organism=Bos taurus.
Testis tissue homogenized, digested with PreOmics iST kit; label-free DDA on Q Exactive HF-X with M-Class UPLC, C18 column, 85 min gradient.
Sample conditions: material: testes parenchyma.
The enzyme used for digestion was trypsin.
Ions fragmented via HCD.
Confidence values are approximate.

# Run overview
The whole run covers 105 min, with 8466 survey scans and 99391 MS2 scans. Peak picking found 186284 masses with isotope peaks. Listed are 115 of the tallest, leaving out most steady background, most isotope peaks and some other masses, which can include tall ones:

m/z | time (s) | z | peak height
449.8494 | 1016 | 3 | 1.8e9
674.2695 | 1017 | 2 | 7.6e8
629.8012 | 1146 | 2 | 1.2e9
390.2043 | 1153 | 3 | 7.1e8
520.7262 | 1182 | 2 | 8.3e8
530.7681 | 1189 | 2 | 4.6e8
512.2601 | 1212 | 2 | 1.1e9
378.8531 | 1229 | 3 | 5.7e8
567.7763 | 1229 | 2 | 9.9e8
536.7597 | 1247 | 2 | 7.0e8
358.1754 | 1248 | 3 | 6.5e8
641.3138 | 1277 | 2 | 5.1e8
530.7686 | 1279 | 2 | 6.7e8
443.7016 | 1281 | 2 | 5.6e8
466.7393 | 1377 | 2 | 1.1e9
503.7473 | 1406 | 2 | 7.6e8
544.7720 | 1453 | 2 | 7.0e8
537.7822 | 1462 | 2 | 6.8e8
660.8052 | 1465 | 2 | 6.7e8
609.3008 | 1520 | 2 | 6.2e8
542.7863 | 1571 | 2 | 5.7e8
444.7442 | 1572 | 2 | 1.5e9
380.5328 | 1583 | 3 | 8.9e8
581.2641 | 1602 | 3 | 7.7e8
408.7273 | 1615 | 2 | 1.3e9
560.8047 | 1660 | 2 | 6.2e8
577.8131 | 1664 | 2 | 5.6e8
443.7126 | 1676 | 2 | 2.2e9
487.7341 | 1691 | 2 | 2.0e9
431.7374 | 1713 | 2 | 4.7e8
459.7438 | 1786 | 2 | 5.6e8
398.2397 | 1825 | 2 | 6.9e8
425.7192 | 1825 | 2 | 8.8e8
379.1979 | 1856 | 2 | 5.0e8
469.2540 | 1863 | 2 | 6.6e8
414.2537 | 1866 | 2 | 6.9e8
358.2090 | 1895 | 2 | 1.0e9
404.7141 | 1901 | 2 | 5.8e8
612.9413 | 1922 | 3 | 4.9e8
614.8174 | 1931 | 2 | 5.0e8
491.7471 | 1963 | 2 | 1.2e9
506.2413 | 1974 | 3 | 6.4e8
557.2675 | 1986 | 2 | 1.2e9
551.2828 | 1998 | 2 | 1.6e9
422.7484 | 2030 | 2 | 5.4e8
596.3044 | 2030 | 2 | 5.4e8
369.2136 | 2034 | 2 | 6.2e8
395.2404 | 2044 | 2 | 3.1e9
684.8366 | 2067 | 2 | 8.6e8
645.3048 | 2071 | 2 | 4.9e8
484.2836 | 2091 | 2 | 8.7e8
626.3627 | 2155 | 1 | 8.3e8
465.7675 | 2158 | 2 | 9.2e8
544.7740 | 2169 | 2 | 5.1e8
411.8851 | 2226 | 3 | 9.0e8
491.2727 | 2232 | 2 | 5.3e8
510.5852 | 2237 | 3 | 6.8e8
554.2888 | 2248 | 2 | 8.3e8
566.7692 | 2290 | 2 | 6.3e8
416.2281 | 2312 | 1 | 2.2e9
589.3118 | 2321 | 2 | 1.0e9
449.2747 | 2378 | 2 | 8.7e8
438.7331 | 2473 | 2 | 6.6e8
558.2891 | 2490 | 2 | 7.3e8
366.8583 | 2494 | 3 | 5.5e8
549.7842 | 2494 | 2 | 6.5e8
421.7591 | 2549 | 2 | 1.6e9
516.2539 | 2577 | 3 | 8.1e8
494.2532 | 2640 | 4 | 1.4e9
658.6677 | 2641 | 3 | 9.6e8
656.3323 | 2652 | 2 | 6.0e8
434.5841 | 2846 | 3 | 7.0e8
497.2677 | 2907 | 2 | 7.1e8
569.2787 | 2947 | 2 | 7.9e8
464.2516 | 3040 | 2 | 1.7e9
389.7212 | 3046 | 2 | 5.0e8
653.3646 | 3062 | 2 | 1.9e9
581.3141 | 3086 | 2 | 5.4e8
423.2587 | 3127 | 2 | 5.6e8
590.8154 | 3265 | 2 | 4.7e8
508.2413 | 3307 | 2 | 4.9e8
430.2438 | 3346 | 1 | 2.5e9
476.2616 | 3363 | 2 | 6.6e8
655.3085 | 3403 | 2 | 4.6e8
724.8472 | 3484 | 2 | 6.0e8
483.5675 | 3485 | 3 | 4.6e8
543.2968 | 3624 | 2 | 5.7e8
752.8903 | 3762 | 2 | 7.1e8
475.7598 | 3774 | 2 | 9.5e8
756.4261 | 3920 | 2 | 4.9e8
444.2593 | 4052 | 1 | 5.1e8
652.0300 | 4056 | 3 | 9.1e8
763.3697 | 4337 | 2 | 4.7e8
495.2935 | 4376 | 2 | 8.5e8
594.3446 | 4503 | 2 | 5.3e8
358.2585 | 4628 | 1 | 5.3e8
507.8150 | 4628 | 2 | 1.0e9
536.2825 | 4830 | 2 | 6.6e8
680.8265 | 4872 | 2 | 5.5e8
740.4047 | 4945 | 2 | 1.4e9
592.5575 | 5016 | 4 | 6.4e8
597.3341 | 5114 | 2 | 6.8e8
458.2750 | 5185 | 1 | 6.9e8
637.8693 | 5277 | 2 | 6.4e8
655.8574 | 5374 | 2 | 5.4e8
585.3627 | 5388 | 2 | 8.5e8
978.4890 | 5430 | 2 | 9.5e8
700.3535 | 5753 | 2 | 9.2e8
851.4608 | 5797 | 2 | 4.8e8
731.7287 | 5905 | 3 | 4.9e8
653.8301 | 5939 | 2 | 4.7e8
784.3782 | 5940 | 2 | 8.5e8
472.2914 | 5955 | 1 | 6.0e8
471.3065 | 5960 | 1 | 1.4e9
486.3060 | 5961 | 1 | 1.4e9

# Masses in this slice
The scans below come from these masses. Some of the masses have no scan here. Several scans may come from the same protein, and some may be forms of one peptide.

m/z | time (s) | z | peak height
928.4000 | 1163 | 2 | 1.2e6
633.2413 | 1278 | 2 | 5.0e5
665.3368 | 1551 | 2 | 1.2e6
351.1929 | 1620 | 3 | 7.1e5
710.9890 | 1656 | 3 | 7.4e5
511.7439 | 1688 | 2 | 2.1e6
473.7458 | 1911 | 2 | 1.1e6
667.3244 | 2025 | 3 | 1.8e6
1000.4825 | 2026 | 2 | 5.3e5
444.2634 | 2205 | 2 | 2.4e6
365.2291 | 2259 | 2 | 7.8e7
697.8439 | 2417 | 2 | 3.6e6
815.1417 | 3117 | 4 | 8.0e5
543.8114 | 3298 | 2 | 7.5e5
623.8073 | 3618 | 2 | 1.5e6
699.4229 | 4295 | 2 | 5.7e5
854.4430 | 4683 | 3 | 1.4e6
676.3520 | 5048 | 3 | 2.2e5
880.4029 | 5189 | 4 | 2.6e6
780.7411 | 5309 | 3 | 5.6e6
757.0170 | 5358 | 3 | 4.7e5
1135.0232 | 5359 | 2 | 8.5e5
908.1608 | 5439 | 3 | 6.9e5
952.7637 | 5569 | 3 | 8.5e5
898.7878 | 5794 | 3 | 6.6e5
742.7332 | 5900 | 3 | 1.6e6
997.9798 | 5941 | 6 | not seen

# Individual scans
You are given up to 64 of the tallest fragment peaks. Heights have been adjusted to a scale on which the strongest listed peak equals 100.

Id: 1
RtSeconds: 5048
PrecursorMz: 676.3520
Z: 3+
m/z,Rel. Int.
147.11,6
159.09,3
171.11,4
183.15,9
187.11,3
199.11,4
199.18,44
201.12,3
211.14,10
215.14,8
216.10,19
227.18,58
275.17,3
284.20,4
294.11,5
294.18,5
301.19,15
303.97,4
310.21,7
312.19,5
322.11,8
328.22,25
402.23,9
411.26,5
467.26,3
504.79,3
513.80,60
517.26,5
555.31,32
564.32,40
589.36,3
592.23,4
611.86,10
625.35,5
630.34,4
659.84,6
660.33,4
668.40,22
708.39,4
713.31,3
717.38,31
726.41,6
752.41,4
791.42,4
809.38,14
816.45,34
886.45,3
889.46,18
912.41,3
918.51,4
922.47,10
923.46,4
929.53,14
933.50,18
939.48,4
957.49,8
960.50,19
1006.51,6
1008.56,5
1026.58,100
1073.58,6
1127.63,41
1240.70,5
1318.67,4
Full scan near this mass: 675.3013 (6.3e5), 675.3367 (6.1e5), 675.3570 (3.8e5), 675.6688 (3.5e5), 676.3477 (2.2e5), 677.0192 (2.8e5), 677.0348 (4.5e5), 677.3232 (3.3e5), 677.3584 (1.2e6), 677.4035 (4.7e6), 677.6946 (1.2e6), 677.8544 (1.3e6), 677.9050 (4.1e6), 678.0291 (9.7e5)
Sequence: ALGHPAMLSQVLGGSFADQK
Conf.: high
From: a variant or close relative of ubiquitinyl hydrolase 1 (USP9X, G5E630)
Peak annotations: y1+ +K at 147.11 | y2+ +Q at 275.17 | y8+ at 809.38 | y9+ +L at 922.47 | b8+ at 791.42 | b10+ +SQ at 1006.51 | b7-H2O+ at 660.33

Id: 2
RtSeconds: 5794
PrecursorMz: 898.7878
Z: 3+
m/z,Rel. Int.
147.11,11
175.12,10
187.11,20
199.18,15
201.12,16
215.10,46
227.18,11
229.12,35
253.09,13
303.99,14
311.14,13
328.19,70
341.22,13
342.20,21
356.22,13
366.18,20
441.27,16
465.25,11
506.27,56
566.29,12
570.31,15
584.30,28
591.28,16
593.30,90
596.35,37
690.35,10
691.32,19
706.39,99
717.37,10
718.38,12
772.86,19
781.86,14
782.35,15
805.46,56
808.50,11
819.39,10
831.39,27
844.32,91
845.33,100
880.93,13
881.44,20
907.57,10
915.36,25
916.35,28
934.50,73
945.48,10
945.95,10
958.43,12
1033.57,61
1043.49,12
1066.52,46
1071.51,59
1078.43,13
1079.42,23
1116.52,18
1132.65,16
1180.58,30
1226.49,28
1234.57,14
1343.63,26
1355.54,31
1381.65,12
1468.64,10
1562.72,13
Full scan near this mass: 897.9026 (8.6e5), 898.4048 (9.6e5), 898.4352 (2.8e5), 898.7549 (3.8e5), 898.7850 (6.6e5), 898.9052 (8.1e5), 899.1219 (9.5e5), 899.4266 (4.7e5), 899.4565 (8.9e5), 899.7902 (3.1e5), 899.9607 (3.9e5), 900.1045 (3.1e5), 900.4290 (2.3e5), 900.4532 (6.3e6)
Sequence: TDGSFVVHDIPSGSYVVEVISPAYR
Conf.: high
From: Endoplasmic reticulum membrane protein complex subunit 7 (EMC7, A5PJA8)
Peak annotations: y1+ +R at 175.12 | y4+ +PAY at 506.27 | y5+ +S at 593.30 | y6+ +I at 706.39 | y7+ +V at 805.46 | y8+ +E at 934.50 | y9+ +V at 1033.57 | b9+ at 958.43 | b10+ +I at 1071.51 | b15+ at 1562.72 | b15++ at 781.86 | b16++ +V at 831.39 | b17++ +V at 880.93 | b14-H2O+ at 1381.65 | b14-H2O++ at 691.32 | b15-H2O++ at 772.86 | int. VVE at 328.19 | int. EVI at 342.20 | int. HDI at 366.18 | int. VEVI at 441.27 | int. VHDI at 465.25 | int. PSGSYV at 591.28 | b17++ iso1 at 881.44

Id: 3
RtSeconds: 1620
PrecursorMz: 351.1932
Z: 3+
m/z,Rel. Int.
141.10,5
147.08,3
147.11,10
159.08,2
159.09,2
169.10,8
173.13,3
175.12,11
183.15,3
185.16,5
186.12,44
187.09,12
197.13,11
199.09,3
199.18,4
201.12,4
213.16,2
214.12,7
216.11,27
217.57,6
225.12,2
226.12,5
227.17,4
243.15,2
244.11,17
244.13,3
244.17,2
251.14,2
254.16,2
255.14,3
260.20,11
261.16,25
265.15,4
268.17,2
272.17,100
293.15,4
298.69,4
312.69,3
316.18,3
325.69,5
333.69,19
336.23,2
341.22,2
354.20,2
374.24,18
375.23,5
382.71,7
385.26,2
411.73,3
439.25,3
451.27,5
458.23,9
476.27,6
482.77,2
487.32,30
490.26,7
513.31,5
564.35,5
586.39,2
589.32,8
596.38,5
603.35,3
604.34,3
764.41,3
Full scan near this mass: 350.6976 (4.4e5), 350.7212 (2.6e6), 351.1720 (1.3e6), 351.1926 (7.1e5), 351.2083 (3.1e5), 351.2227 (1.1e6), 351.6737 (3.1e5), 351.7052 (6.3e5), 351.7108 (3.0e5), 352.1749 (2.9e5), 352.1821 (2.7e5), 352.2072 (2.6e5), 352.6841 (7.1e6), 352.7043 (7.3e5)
Sequence: SSTLTLHHR
Conf.: very low
From: Zinc finger protein with KRAB and SCAN domains 1 (ZKSCAN1, E1BIL7), if the peptide is right
Peak annotations: y1+ +R at 175.12 | y3++ +HH at 225.12 | y7++ at 439.25 | y8++ +S at 482.77 | b5+ at 490.26 | b6+ +L at 603.35 | a2+ at 147.08

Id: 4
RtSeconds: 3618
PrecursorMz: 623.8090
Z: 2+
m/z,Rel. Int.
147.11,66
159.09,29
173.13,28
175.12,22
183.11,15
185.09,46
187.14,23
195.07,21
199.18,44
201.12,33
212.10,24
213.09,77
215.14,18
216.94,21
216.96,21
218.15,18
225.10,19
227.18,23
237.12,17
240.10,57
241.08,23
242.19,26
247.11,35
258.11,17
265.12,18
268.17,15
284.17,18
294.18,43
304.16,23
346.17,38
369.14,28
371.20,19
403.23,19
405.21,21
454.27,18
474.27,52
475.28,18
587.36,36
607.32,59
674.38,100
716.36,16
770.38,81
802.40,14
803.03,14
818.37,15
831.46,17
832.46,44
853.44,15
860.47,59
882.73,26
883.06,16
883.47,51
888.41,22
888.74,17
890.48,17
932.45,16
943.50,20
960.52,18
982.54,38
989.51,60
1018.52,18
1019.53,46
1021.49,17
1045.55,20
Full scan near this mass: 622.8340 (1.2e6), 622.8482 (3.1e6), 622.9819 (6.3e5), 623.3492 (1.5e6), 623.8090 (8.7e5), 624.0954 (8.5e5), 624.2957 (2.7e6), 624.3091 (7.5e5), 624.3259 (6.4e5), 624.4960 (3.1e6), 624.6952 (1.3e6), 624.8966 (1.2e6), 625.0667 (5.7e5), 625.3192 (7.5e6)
Sequence: EQEWSLAVER
Conf.: very high
From: phosphoinositide 5-phosphatase (OCRL, A0AAA9U0Y4)
Peak annotations: y1+ +R at 175.12 | y2+ +E at 304.16 | y3+ +V at 403.23 | y4+ +A at 474.27 | y5+ +L at 587.36 | y5++ at 294.18 | y6+ +S at 674.38 | y7+ +W at 860.47 | y8+ +E at 989.51 | b2+ +EQ at 258.11 | b2-H2O+ at 240.10 | b2-NH3+ at 241.08 | b3-H2O+ at 369.14 | imm. W at 159.09

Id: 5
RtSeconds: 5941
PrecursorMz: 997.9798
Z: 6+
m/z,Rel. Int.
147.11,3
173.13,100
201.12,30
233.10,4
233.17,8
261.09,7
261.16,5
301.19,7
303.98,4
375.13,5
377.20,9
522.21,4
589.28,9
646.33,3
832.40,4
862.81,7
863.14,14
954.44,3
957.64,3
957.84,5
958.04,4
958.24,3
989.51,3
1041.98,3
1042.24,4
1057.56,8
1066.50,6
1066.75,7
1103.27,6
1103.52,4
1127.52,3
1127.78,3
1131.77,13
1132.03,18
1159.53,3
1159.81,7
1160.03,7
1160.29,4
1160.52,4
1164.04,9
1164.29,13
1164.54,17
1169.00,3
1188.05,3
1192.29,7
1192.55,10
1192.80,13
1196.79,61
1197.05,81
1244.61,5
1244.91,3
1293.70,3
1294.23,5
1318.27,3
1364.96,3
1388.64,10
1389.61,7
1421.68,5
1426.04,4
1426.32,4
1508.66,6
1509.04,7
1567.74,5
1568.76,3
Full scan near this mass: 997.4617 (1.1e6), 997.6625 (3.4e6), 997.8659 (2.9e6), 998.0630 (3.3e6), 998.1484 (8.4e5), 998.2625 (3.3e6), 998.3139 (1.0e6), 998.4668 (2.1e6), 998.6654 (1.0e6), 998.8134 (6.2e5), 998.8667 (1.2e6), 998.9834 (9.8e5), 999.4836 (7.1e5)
Sequence: unidentified

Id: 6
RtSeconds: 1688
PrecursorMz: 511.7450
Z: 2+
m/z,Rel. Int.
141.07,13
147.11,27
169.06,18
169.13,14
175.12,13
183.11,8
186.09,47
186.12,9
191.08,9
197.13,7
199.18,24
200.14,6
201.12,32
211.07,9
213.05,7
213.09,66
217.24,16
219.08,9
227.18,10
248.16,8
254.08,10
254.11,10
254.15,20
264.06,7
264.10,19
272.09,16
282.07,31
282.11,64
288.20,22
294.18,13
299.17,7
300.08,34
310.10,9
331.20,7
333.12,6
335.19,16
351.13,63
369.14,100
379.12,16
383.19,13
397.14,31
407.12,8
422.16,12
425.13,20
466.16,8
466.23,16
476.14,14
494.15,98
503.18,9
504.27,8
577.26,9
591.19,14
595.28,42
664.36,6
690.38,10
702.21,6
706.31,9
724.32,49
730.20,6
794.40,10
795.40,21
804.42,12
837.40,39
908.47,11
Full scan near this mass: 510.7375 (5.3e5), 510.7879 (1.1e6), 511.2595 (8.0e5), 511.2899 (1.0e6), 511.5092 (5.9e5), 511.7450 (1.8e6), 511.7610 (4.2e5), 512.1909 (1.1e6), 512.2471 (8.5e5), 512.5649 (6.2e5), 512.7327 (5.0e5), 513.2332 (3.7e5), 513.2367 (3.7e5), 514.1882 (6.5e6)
Sequence: ANLEEMSTK
Conf.: very high
From: LRR binding FLII interacting protein 1 (LRRFIP1, A0A3Q1MHP5)
Peak annotations: y1+ +K at 147.11 | y2+ +T at 248.16 | y3+ +S at 335.19 | y4+ +M at 466.23 | y5+ +E at 595.28 | y6+ +E at 724.32 | y7+ +L at 837.40 | b2+ +AN at 186.09 | b3+ +L at 299.17 | y5-H2O+ at 577.26 | y6-H2O+ at 706.31 | b2-NH3+ at 169.06

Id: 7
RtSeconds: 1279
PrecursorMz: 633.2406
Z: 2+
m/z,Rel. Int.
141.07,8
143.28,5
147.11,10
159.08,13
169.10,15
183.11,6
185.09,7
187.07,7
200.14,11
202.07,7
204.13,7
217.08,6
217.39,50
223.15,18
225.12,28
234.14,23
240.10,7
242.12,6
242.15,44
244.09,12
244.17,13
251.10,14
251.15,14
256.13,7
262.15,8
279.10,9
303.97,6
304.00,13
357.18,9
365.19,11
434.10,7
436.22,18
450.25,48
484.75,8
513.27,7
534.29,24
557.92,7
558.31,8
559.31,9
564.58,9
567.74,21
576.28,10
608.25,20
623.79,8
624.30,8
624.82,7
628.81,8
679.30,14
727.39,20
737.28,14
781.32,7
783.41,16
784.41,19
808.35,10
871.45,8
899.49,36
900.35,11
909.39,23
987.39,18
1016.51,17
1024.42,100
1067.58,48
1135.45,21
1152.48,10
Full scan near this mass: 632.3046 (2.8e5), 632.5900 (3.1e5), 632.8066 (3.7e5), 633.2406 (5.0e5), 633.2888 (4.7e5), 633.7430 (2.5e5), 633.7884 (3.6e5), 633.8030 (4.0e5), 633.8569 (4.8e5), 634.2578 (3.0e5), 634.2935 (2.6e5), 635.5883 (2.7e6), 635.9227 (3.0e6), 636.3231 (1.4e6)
Sequence: YDSYEAC(+57.02)DSR
Conf.: high
From: A-kinase anchoring protein 8 like (AKAP8L, F1MMW4)
Peak annotations: y2+ +SR at 262.15 | y5+ +AC(+57.02)D at 608.25 | y6+ +E at 737.28 | y7+ +Y at 900.35 | y8+ +S at 987.39 | b2+ +YD at 279.10 | a2+ at 251.10

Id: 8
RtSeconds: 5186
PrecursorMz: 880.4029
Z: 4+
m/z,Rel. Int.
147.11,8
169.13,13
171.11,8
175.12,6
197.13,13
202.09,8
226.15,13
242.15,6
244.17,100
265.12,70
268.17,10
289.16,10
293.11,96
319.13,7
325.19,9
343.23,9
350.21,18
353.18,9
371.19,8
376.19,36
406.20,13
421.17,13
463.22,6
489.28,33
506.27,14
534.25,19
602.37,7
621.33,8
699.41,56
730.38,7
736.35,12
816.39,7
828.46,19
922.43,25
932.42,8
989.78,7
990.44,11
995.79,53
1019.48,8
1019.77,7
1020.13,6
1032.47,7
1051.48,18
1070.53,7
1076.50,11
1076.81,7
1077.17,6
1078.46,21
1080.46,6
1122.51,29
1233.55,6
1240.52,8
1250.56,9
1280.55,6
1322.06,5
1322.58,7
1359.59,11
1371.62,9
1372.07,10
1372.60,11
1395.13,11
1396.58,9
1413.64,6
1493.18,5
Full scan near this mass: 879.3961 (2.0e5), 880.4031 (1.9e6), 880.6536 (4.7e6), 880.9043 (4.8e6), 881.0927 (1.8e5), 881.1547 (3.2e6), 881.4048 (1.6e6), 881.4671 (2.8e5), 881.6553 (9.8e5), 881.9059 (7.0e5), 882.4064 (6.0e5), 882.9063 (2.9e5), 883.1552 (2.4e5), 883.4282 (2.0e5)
Sequence: no reliable match

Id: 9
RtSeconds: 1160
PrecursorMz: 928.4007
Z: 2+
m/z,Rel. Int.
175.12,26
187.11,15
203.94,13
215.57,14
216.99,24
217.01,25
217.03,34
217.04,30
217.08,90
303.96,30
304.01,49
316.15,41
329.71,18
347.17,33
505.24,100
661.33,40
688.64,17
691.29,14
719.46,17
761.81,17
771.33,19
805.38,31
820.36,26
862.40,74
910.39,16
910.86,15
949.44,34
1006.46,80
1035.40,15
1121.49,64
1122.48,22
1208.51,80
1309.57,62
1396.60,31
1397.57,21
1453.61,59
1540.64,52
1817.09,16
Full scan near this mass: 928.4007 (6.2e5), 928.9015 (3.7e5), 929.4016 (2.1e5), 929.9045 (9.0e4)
Sequence: SEVSGSTSDGSGGSGVGTGDR
Conf.: very high
From: Endoplasmic reticulum membrane protein complex subunit 7 (EMC7, A5PJA8)
Peak annotations: y1+ +R at 175.12 | y3+ +GD at 347.17 | y5+ +GT at 505.24 | y7+ +GV at 661.33 | y9+ +GS at 805.38 | y10+ +G at 862.40 | y11+ +S at 949.44 | y12+ +G at 1006.46 | y13+ +D at 1121.49 | y14+ +S at 1208.51 | y15+ +T at 1309.57 | y16+ +S at 1396.60 | y17+ +G at 1453.61 | y18+ +S at 1540.64 | y19++ +V at 820.36 | b2+ +SE at 217.08 | b3+ +V at 316.15 | y18-H2O++ at 761.81 | int. VS at 187.11

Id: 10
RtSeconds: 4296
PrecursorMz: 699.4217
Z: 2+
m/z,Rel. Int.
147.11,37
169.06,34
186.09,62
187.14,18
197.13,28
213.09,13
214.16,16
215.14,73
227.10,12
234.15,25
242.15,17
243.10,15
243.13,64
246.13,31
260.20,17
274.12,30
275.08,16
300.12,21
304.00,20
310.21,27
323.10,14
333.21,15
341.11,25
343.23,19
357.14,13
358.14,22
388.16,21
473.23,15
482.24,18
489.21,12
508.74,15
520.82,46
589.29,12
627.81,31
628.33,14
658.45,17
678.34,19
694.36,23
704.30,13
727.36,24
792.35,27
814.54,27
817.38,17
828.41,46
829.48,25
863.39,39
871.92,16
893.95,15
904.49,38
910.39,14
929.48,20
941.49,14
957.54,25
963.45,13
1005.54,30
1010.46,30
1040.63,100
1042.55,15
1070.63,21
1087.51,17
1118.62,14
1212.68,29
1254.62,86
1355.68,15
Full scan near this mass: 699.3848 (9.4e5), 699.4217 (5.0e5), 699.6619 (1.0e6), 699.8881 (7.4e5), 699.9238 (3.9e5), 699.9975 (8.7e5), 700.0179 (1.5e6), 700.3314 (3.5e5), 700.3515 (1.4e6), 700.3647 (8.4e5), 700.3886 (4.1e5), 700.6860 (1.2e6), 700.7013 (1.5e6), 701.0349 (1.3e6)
Sequence: ITILQNASITPVK
Conf.: very high
From: Filamin A interacting protein 1 like (FILIP1L, F1MJB0)
Peak annotations: y1+ +K at 147.11 | y3+ +PV at 343.23 | y8+ at 829.48 | y9+ +Q at 957.54 | y10+ +L at 1070.63 | b2+ +IT at 215.14 | b2-H2O+ at 197.13 | b3-H2O+ at 310.21 | a2+ at 187.14
Probable second peptide in the scan: GQGDPEGVVLLVSK (2+), giving b2+ at 186.09 | y2+ at 234.15 | y3+ at 333.21 | b4+ at 358.14 | y6+ at 658.45 | y8+ at 814.54 | y10+ at 1040.63 | y12+ at 1212.68

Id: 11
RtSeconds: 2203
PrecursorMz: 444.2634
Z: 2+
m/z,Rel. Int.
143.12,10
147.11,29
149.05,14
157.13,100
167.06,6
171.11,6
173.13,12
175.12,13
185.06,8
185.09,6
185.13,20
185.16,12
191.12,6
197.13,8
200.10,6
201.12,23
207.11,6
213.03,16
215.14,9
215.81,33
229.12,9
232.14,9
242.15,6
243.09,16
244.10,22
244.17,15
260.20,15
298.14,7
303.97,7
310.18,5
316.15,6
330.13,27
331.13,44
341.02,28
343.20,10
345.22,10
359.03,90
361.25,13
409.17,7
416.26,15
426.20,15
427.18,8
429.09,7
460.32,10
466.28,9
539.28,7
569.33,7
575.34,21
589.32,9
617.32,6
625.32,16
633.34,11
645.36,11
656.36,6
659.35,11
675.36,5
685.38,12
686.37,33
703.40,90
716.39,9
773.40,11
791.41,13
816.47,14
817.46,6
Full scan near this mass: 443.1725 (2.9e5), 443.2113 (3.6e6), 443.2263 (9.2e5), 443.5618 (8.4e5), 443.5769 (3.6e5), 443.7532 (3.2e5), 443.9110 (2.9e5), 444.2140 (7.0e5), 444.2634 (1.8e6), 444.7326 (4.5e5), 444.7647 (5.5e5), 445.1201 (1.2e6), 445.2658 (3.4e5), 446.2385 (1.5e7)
Sequence: AIQDVTIK
Conf.: very high
From: Ring finger protein 214 (RNF214, A0AAA9TSF9)
Peak annotations: y1+ +K at 147.11 | y2+ +I at 260.20 | y3+ +T at 361.25 | y5+ +DV at 575.34 | y6+ +Q at 703.40 | b2+ +AI at 185.13 | y6-NH3+ at 686.37 | y6-H2O++ at 343.20 | a2+ at 157.13 | int. DVT-H2O at 298.14 | int. DVT at 316.15

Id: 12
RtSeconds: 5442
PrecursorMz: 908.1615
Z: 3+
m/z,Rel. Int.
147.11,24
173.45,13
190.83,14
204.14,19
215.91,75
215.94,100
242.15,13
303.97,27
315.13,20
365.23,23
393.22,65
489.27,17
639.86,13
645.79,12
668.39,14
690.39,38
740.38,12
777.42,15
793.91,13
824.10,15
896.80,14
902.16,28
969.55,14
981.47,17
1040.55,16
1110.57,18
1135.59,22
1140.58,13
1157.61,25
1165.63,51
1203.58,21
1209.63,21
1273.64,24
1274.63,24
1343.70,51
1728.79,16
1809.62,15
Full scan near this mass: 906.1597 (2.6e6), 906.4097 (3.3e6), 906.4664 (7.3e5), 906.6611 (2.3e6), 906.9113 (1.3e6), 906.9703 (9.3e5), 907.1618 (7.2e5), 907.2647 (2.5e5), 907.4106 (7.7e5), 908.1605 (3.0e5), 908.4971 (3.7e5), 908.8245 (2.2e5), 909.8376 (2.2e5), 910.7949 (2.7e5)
Sequence: AAIHPPALAVLSHTPDGATQTIAWVGK
Conf.: low
From: Probable aminopeptidase NPEPL1 (NPEPL1, A0AAF6DME4), if the peptide is right
Peak annotations: y1+ +K at 147.11 | y2+ +G at 204.14 | y4+ +WV at 489.27 | y13+ at 1343.70 | y23++ at 1165.63 | b4+ at 393.22 | b13++ at 639.86 | b14++ +T at 690.39 | a4+ at 365.23 | parent-H2O+++ at 902.16

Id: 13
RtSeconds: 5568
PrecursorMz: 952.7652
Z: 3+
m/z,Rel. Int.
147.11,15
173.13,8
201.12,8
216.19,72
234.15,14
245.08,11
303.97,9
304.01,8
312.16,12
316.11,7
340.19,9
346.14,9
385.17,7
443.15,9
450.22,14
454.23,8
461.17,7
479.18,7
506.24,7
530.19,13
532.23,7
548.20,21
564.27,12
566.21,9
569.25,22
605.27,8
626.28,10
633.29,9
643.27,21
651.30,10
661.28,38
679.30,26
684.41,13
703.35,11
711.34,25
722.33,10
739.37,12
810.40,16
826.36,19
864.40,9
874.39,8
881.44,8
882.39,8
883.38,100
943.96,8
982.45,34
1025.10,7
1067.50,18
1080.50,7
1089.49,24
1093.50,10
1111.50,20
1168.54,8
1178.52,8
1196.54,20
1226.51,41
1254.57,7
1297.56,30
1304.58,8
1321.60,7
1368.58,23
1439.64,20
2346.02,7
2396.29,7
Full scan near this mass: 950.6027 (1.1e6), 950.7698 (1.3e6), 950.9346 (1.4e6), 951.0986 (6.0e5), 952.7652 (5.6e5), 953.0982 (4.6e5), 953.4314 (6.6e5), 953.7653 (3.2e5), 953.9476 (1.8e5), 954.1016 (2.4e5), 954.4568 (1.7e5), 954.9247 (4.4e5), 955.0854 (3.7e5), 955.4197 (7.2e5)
Sequence: EFSDSIPLENDGLAAADEVGDFNSESK
Conf.: very high
From: LRR binding FLII interacting protein 1 (LRRFIP1, A0A3Q1MHP5)
Peak annotations: y1+ +K at 147.11 | y2+ +S at 234.15 | y4+ +SE at 450.22 | y5+ +N at 564.27 | y6+ +F at 711.34 | y7+ +D at 826.36 | y8+ +G at 883.38 | y9+ +V at 982.45 | y10+ +E at 1111.50 | y11+ +D at 1226.51 | y12+ +A at 1297.56 | y13+ +A at 1368.58 | y14+ +A at 1439.64 | y21++ at 1089.49 | b4+ at 479.18 | b5+ +S at 566.21 | b6+ +I at 679.30 | b12+ at 1304.58 | y21-H2O++ at 1080.50 | b3-H2O+ at 346.14 | b4-H2O+ at 461.17 | b5-H2O+ at 548.20 | b6-H2O+ at 661.28 | a6+ at 651.30 | int. SI-CO at 173.13 | int. SI at 201.12 | int. DE at 245.08 | int. ADE at 316.11 | int. PLE at 340.19 | int. PLEN at 454.23 | int. PLENDG at 626.28

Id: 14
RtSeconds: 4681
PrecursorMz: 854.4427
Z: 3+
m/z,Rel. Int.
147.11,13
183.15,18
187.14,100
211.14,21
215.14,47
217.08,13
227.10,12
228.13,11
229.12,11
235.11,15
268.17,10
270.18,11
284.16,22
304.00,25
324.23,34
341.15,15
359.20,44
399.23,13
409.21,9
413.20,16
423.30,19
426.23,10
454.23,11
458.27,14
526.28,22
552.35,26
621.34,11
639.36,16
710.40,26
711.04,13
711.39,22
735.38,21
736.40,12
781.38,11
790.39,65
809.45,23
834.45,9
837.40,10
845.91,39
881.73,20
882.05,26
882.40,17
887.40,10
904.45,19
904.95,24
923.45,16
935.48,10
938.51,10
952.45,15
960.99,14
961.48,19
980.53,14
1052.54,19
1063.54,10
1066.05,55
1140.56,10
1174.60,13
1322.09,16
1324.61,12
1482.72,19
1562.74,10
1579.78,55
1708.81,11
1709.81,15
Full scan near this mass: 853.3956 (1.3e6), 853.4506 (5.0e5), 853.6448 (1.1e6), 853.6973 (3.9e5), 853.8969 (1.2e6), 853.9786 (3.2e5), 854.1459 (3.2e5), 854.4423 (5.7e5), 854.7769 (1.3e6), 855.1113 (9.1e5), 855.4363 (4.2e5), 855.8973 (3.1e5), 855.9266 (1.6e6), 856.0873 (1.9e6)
Sequence: TLSEPLLVEPTDDVNEVAINHGAK
Conf.: very high
From: SPARC-like protein 1 (SPARCL1, Q3SYW7)
Peak annotations: y1+ +K at 147.11 | y5+ at 526.28 | y6+ +I at 639.36 | y7+ +A at 710.40 | y9+ +EV at 938.51 | y10+ +N at 1052.54 | y14+ at 1482.72 | y15+ +P at 1579.78 | y15++ at 790.39 | y16+ +E at 1708.81 | y17++ +V at 904.45 | y18++ +L at 960.99 | y20++ +PL at 1066.05 | b2+ +TL at 215.14 | y15-NH3+ at 1562.74 | y15-H2O++ at 781.38 | y16-H2O++ at 845.91 | b3-H2O+ at 284.16 | b4-H2O+ at 413.20 | a2+ at 187.14 | int. PL-CO at 183.15 | int. PL at 211.14 | int. SE at 217.08 | int. EP at 227.10 | int. IN at 228.13 | int. VE at 229.12 | int. PLL at 324.23 | int. PLLV at 423.30 | y17++ iso1 at 904.95 | y18++ iso1 at 961.48 | y16+ iso1 at 1709.81

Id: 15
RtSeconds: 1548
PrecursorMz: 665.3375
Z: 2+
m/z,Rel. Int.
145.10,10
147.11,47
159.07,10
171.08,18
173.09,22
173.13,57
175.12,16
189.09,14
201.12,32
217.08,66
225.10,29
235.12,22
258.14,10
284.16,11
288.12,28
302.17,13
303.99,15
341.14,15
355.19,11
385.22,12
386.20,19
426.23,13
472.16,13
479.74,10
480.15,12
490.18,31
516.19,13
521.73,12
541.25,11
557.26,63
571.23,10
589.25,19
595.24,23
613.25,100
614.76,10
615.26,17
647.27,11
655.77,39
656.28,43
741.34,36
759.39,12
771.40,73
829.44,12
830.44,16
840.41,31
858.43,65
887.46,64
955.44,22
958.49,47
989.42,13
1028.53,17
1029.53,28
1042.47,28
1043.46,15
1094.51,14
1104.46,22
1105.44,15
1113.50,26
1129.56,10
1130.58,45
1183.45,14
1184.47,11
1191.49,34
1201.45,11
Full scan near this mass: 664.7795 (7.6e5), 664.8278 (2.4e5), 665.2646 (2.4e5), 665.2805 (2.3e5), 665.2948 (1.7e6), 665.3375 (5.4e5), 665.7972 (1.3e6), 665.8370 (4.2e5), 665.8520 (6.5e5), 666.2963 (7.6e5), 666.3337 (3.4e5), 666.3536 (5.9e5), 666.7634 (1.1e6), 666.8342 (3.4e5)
Sequence: EATGLSPQAAQEK
Conf.: high
From: Zinc finger protein with KRAB and SCAN domains 1 (ZKSCAN1, E1BIL7)
Peak annotations: y1+ +K at 147.11 | y7+ at 771.40 | y7++ at 386.20 | y8+ +S at 858.43 | y10+ +GL at 1028.53 | y2-H2O+ at 258.14 | b4-H2O+ at 341.14 | a2+ at 173.09 | int. LSPQ at 426.23
Probable second peptide in the scan: TVTAAGAENIQQK (2+), giving b2+ at 201.12 | b3+ at 302.17 | y7+ at 830.44 | y8+ at 887.46 | y9+ at 958.49 | y10+ at 1029.53 | y11+ at 1130.58

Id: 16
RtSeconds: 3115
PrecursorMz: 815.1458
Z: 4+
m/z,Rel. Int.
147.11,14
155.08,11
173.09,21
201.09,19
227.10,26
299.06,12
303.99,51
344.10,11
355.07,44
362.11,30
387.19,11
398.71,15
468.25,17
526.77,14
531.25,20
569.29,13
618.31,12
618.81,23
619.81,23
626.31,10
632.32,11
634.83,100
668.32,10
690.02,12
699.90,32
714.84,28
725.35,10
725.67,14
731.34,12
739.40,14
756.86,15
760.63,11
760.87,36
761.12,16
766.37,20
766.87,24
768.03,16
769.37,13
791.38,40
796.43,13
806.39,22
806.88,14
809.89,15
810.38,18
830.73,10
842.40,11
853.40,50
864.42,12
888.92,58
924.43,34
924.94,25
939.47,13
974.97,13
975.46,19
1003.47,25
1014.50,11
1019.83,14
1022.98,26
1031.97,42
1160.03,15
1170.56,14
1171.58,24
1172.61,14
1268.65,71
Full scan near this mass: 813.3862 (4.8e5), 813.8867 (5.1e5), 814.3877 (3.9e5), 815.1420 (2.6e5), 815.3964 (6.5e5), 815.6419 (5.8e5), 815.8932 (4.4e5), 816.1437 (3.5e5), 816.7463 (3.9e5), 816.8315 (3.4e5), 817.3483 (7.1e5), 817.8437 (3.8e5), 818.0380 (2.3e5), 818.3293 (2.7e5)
Sequence: AEPEAGLTGLGAQGGTAASSPLSGRDDPGSHHEK
Conf.: high
From: LRR binding FLII interacting protein 1 (LRRFIP1, A0A3Q1MHP5)
Peak annotations: y1+ +K at 147.11 | y7+ at 791.38 | y14++ at 766.37 | y15++ +S at 809.89 | y16++ +S at 853.40 | y17++ +A at 888.92 | y18++ +A at 924.43 | y19++ +T at 974.97 | y20++ +G at 1003.47 | y21++ +G at 1031.97 | y24++ +GAQ at 1160.03 | y32+++ at 1019.83 | b2+ +AE at 201.09 | b7+ at 668.32 | b8+ +T at 769.37 | b10+ +GL at 939.47 | y7-H2O++ at 387.19 | y21-H2O++ at 1022.98 | a2+ at 173.09 | int. PEAGL at 468.25 | int. PEAGLT at 569.29 | y14++ iso1 at 766.87 | y15++ iso1 at 810.38 | y19++ iso1 at 975.46

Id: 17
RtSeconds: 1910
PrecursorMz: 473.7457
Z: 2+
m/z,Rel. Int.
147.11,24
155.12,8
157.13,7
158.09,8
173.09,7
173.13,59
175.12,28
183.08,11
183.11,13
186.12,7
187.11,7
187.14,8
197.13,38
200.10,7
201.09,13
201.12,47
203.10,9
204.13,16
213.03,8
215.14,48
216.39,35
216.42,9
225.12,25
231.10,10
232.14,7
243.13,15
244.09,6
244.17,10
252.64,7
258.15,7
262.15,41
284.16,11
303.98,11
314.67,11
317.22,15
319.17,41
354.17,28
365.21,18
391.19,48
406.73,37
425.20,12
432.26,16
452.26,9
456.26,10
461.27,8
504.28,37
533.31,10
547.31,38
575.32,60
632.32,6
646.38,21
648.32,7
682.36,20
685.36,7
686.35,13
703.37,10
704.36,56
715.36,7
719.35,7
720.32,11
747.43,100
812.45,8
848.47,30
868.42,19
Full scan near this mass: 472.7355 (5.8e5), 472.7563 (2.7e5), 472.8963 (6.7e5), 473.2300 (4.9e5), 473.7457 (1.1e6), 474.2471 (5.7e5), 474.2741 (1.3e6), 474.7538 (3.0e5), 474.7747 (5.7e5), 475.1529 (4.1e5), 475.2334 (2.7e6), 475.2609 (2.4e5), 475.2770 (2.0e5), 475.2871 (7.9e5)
Sequence: ELEAIESR
Conf.: very high
From: Filamin A interacting protein 1 like (FILIP1L, F1MJB0)
Peak annotations: y1+ +R at 175.12 | y2+ +S at 262.15 | y3+ +E at 391.19 | y4+ +I at 504.28 | y4++ at 252.64 | y5+ +A at 575.32 | y6+ +E at 704.36 | b2+ +EL at 243.13 | y1-NH3+ at 158.09 | y6-H2O+ at 686.35 | b2-H2O+ at 225.12 | b3-H2O+ at 354.17 | b4-H2O+ at 425.20 | a2+ at 215.14
Probable second peptide in the scan: VTTVTEIGK (2+), giving y1+ at 147.11 | b2+ at 201.12 | y2+ at 204.13 | y3+ at 317.22 | y5+ at 547.31 | y6+ at 646.38 | y7+ at 747.43 | y8+ at 848.47

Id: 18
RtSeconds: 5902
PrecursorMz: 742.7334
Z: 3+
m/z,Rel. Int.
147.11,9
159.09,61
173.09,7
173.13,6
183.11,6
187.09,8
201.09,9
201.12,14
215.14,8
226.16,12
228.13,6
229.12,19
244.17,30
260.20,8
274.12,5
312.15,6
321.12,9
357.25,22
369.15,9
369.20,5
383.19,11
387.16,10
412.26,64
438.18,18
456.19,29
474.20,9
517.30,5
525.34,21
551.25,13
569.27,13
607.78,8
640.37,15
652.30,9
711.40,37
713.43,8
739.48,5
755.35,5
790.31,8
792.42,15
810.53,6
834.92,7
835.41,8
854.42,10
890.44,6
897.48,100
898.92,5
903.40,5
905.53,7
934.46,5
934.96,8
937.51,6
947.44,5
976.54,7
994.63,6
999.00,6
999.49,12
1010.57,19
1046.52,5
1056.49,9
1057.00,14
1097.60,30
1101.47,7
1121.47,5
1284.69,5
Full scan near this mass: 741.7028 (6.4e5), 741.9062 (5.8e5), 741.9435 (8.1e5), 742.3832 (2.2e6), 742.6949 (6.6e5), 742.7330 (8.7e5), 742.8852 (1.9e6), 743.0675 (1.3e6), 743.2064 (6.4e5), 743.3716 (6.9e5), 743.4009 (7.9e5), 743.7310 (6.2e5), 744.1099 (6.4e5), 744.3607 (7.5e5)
Sequence: RGTDEC(+57.02)AIESIALAATPIPKL
Conf.: high
From: Dipeptidyl peptidase 1 (CTSC, Q3ZCJ8)
Peak annotations: y2+ +KL at 260.20 | y3+ +P at 357.25 | y7+ at 739.48 | y10+ +ALA at 994.63 | b7+ at 790.31 | b8+ +I at 903.40 | b12++ at 652.30 | b10-H2O+ at 1101.47 | b11-H2O++ at 607.78

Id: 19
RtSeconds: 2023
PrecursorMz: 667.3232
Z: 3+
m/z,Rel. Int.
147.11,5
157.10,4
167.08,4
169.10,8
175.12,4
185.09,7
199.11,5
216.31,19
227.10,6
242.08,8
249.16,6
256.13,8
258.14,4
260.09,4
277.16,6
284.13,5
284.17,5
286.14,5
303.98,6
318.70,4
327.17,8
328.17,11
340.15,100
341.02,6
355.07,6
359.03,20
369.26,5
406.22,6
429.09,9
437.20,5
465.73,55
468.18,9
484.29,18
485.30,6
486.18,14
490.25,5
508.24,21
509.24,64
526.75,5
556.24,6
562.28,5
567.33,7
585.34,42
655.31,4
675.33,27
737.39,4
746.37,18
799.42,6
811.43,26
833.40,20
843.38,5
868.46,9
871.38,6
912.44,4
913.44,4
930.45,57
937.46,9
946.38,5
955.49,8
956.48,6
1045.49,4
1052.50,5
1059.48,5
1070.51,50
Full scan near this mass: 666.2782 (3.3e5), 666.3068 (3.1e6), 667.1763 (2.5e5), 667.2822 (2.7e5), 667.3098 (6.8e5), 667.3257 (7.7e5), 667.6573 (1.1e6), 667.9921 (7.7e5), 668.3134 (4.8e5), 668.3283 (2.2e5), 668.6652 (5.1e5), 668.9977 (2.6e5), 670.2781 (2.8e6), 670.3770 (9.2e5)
Sequence: RLVDTPEGSDPSAGQDVEK
Conf.: very high
From: LRR binding FLII interacting protein 1 (LRRFIP1, A0A3Q1MHP5)
Peak annotations: y1+ +K at 147.11 | y4+ +DVE at 490.25 | y6+ +GQ at 675.33 | y7+ +A at 746.37 | y8+ +S at 833.40 | y9+ +P at 930.45 | y9++ at 465.73 | y10+ +D at 1045.49 | b3+ +RLV at 369.26 | b4+ +D at 484.29 | b5+ +T at 585.34 | b7+ +PE at 811.43 | b7++ at 406.22 | b8+ +G at 868.46 | b9+ +S at 955.49 | b10+ +D at 1070.51 | y2-H2O+ at 258.14 | y9-H2O+ at 912.44 | y9-NH3+ at 913.44 | b5-H2O+ at 567.33 | b5-H2O++ at 284.17 | b10-H2O+ at 1052.50 | b10-H2O++ at 526.75 | int. PS-CO at 157.10 | int. PS-H2O at 167.08 | int. PS at 185.09 | int. TP at 199.11 | int. PE at 227.10 | int. GSD-H2O at 242.08 | int. PSA at 256.13 | int. GSD at 260.09 | int. PEG at 284.13 | int. PEGSD at 486.18 | int. PSAGQD at 556.24

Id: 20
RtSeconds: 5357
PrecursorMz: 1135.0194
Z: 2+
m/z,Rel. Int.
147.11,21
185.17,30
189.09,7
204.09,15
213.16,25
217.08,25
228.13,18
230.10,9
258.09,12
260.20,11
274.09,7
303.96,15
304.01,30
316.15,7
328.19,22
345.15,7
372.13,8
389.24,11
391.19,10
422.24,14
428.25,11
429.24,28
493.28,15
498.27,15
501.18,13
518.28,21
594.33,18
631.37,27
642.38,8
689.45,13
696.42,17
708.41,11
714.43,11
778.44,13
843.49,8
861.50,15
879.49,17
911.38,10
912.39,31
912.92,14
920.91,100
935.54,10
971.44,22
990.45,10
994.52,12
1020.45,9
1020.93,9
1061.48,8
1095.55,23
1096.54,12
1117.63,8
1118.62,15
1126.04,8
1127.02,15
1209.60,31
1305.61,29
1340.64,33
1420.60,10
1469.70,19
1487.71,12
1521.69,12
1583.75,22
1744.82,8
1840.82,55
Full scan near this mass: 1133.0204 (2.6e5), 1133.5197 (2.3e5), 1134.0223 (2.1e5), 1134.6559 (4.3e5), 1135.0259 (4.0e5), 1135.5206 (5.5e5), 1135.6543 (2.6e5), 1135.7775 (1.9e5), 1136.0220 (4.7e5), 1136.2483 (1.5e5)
Sequence: IVDTPC(+57.02)NEMNTDTFLEEIK
Conf.: very high
From: Probable aminopeptidase NPEPL1 (NPEPL1, A0AAF6DME4)
Peak annotations: y1+ +K at 147.11 | y2+ +I at 260.20 | y3+ +E at 389.24 | y4+ +E at 518.28 | y5+ +L at 631.37 | y6+ +F at 778.44 | y7+ +T at 879.49 | y8+ +D at 994.52 | y9+ +T at 1095.55 | y10+ +N at 1209.60 | y11+ +M at 1340.64 | y12+ +E at 1469.70 | y13+ +N at 1583.75 | y15+ +PC(+57.02) at 1840.82 | y15++ at 920.91 | y16++ +T at 971.44 | b2+ +IV at 213.16 | b3+ +D at 328.19 | b4+ +T at 429.24 | y17-NH3++ at 1020.45 | b8-H2O+ at 911.38 | b8-NH3+ at 912.39 | a2+ at 185.17 | int. DT-CO at 189.09 | int. DT at 217.08 | int. PC(+57.02)-CO at 230.10 | int. PC(+57.02) at 258.09 | int. VDT at 316.15 | int. PC(+57.02)N at 372.13 | int. PC(+57.02)NE at 501.18

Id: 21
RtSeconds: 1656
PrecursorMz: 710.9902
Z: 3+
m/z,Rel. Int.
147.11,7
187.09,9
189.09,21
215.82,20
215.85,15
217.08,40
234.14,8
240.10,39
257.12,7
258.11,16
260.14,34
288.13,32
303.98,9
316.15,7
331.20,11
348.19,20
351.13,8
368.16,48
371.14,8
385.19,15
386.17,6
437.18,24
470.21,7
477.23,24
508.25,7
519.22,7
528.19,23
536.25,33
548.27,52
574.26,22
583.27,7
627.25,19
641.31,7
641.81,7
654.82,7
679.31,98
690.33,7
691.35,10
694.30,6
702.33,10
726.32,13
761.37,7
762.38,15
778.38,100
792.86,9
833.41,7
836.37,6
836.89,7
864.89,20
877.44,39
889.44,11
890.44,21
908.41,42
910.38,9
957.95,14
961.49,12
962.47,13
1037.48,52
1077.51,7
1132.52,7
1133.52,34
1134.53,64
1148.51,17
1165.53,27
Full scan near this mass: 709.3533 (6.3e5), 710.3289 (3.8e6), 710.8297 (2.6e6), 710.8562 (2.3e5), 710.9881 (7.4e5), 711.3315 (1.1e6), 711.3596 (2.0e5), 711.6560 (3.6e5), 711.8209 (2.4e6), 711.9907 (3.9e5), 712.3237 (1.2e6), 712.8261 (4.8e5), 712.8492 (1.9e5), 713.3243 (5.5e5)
Relative to scan 9, this peptide measures about 275.16 Da heavier. Shared peaks include scan 9's b2+ and b3+. Moved by the same mass, divided by the ion's charge: scan 9's y19++ to 957.95 (y21++ here).
Sequence: SEVSGSTSDGSGGSGVGTGDRFK
Conf.: high
From: Endoplasmic reticulum membrane protein complex subunit 7 (EMC7, A5PJA8)
Peak annotations: y1+ +K at 147.11 | y14++ at 641.31 | y17++ +TSD at 792.86 | y18++ +S at 836.37 | y19++ +G at 864.89 | y20++ +S at 908.41 | y21++ +V at 957.95 | b2+ +SE at 217.08 | b3+ +V at 316.15 | b21-H2O++ at 910.38 | a2+ at 189.09 | y14++ iso1 at 641.81

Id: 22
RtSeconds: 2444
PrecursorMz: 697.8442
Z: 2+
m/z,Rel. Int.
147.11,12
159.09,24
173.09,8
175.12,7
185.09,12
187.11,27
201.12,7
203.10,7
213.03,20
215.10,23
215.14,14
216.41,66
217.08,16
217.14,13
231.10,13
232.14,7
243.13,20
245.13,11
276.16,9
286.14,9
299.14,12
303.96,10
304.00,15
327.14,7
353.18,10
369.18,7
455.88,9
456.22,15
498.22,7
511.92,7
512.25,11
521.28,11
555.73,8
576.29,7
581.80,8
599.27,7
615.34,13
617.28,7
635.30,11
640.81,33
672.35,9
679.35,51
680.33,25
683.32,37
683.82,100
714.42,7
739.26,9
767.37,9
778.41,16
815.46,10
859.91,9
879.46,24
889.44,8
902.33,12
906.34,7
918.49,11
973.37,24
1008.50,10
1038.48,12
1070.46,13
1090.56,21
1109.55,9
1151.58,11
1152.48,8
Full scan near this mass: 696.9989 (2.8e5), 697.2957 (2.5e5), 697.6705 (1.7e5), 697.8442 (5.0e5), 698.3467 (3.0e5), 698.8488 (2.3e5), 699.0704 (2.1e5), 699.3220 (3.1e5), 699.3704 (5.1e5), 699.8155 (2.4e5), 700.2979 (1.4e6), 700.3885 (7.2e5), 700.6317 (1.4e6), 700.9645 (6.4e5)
Sequence: DVATETVGTGIM(+15.99)GK
Conf.: very high
From: phosphoinositide 5-phosphatase (OCRL, A0AAA9U0Y4)
Peak annotations: y1+ +K at 147.11 | y5+ at 521.28 | y7+ +GT at 679.35 | y8+ +V at 778.41 | y9+ +T at 879.46 | y10+ +E at 1008.50 | y11+ +T at 1109.55 | b2+ +DV at 215.10 | b3+ +A at 286.14 | b6+ +TET at 617.28 | y7-CH4SO+ at 615.34 | y8-CH4SO+ at 714.42 | y9-CH4SO+ at 815.46 | y12-H2O++ at 581.80 | b4-H2O+ at 369.18 | b5-H2O+ at 498.22 | b6-H2O+ at 599.27 | a2+ at 187.11

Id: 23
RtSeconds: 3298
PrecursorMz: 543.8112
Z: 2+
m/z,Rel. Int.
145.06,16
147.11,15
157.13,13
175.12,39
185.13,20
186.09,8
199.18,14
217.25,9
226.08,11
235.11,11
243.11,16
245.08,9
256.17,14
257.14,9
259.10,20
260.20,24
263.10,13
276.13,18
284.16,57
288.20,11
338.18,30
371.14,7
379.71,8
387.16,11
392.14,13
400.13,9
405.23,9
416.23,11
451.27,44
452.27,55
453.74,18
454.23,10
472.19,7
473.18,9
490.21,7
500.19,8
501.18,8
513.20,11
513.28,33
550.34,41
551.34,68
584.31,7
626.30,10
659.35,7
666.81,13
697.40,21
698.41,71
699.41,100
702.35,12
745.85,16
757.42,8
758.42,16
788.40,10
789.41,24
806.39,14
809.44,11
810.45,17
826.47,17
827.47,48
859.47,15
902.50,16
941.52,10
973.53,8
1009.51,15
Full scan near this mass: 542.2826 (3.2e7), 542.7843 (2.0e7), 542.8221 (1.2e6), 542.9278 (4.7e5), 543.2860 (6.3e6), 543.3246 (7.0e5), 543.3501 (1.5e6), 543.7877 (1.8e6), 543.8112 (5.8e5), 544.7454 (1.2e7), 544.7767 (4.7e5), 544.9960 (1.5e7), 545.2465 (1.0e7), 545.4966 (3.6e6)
Sequence: IALSTTPDLR
Conf.: high
From: Ribonuclease P protein subunit p40 (RPP40, A7YWU3)
Peak annotations: y1+ +R at 175.12 | y2+ +L at 288.20 | y7+ at 789.41 | y8+ +L at 902.50 | y9+ +A at 973.53 | b2+ +IA at 185.13 | a2+ at 157.13
Probable second peptide in the scan: SGNQFVLYR (2+), giving b2+ at 145.06 | b3+ at 259.10 | y2+ at 338.18 | b4+ at 387.16 | y3+ at 451.27 | y4+ at 550.34 | y5+ at 697.40

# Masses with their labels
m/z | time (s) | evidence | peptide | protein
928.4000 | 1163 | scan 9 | SEVSGSTSDGSGGSGVGTGDR | EMC7
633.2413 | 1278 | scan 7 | YDSYEAC(+57.02)DSR | AKAP8L
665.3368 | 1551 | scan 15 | EATGLSPQAAQEK | ZKSCAN1
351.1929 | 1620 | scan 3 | SSTLTLHHR (only a guess) | ZKSCAN1, if the peptide is right
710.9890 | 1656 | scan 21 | SEVSGSTSDGSGGSGVGTGDRFK | EMC7
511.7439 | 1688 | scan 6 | ANLEEMSTK | LRRFIP1
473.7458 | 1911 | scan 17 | ELEAIESR | FILIP1L
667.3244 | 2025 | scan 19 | RLVDTPEGSDPSAGQDVEK | LRRFIP1
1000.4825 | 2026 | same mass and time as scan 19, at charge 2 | RLVDTPEGSDPSAGQDVEK | LRRFIP1
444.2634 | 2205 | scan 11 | AIQDVTIK | RNF214
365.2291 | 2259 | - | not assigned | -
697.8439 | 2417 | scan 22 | DVATETVGTGIM(+15.99)GK | OCRL
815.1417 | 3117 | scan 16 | AEPEAGLTGLGAQGGTAASSPLSGRDDPGSHHEK | LRRFIP1
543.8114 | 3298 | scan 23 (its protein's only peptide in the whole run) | IALSTTPDLR | RPP40 (rests on one peptide)
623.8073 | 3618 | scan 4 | EQEWSLAVER | OCRL
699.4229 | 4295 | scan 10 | ITILQNASITPVK | FILIP1L
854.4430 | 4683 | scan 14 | TLSEPLLVEPTDDVNEVAINHGAK | SPARCL1
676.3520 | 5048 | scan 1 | ALGHPAMLSQVLGGSFADQK | a variant or close relative of USP9X
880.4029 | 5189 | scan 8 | not assigned | -
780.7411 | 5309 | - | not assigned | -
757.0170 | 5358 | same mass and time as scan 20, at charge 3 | IVDTPC(+57.02)NEMNTDTFLEEIK | NPEPL1
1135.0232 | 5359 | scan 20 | IVDTPC(+57.02)NEMNTDTFLEEIK | NPEPL1
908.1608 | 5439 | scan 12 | AAIHPPALAVLSHTPDGATQTIAWVGK (uncertain) | NPEPL1, if the peptide is right
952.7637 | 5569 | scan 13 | EFSDSIPLENDGLAAADEVGDFNSESK | LRRFIP1
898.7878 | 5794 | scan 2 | TDGSFVVHDIPSGSYVVEVISPAYR | EMC7
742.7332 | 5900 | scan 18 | RGTDEC(+57.02)AIESIALAATPIPKL | CTSC
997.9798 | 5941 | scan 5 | not assigned | -

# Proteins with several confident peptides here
- Scans 2, 9 and 21: 3 peptides of Endoplasmic reticulum membrane protein complex subunit 7 (EMC7, A5PJA8). These scans cover residues 23-45 and 79-103 of its 241 residues.
- Scans 4 and 22: 2 peptides of phosphoinositide 5-phosphatase (OCRL, A0AAA9U0Y4). These scans cover residues 294-303 and 338-351 of its 893 residues.
- Scans 6, 13, 16 and 19: 4 peptides of LRR binding FLII interacting protein 1 (LRRFIP1, A0A3Q1MHP5). These scans cover residues 669-677, 708-760 and 1041-1067 of its 1086 residues.
- Scans 10 and 17: 2 peptides of Filamin A interacting protein 1 like (FILIP1L, F1MJB0). These scans cover residues 468-475 and 943-955 of its 1183 residues.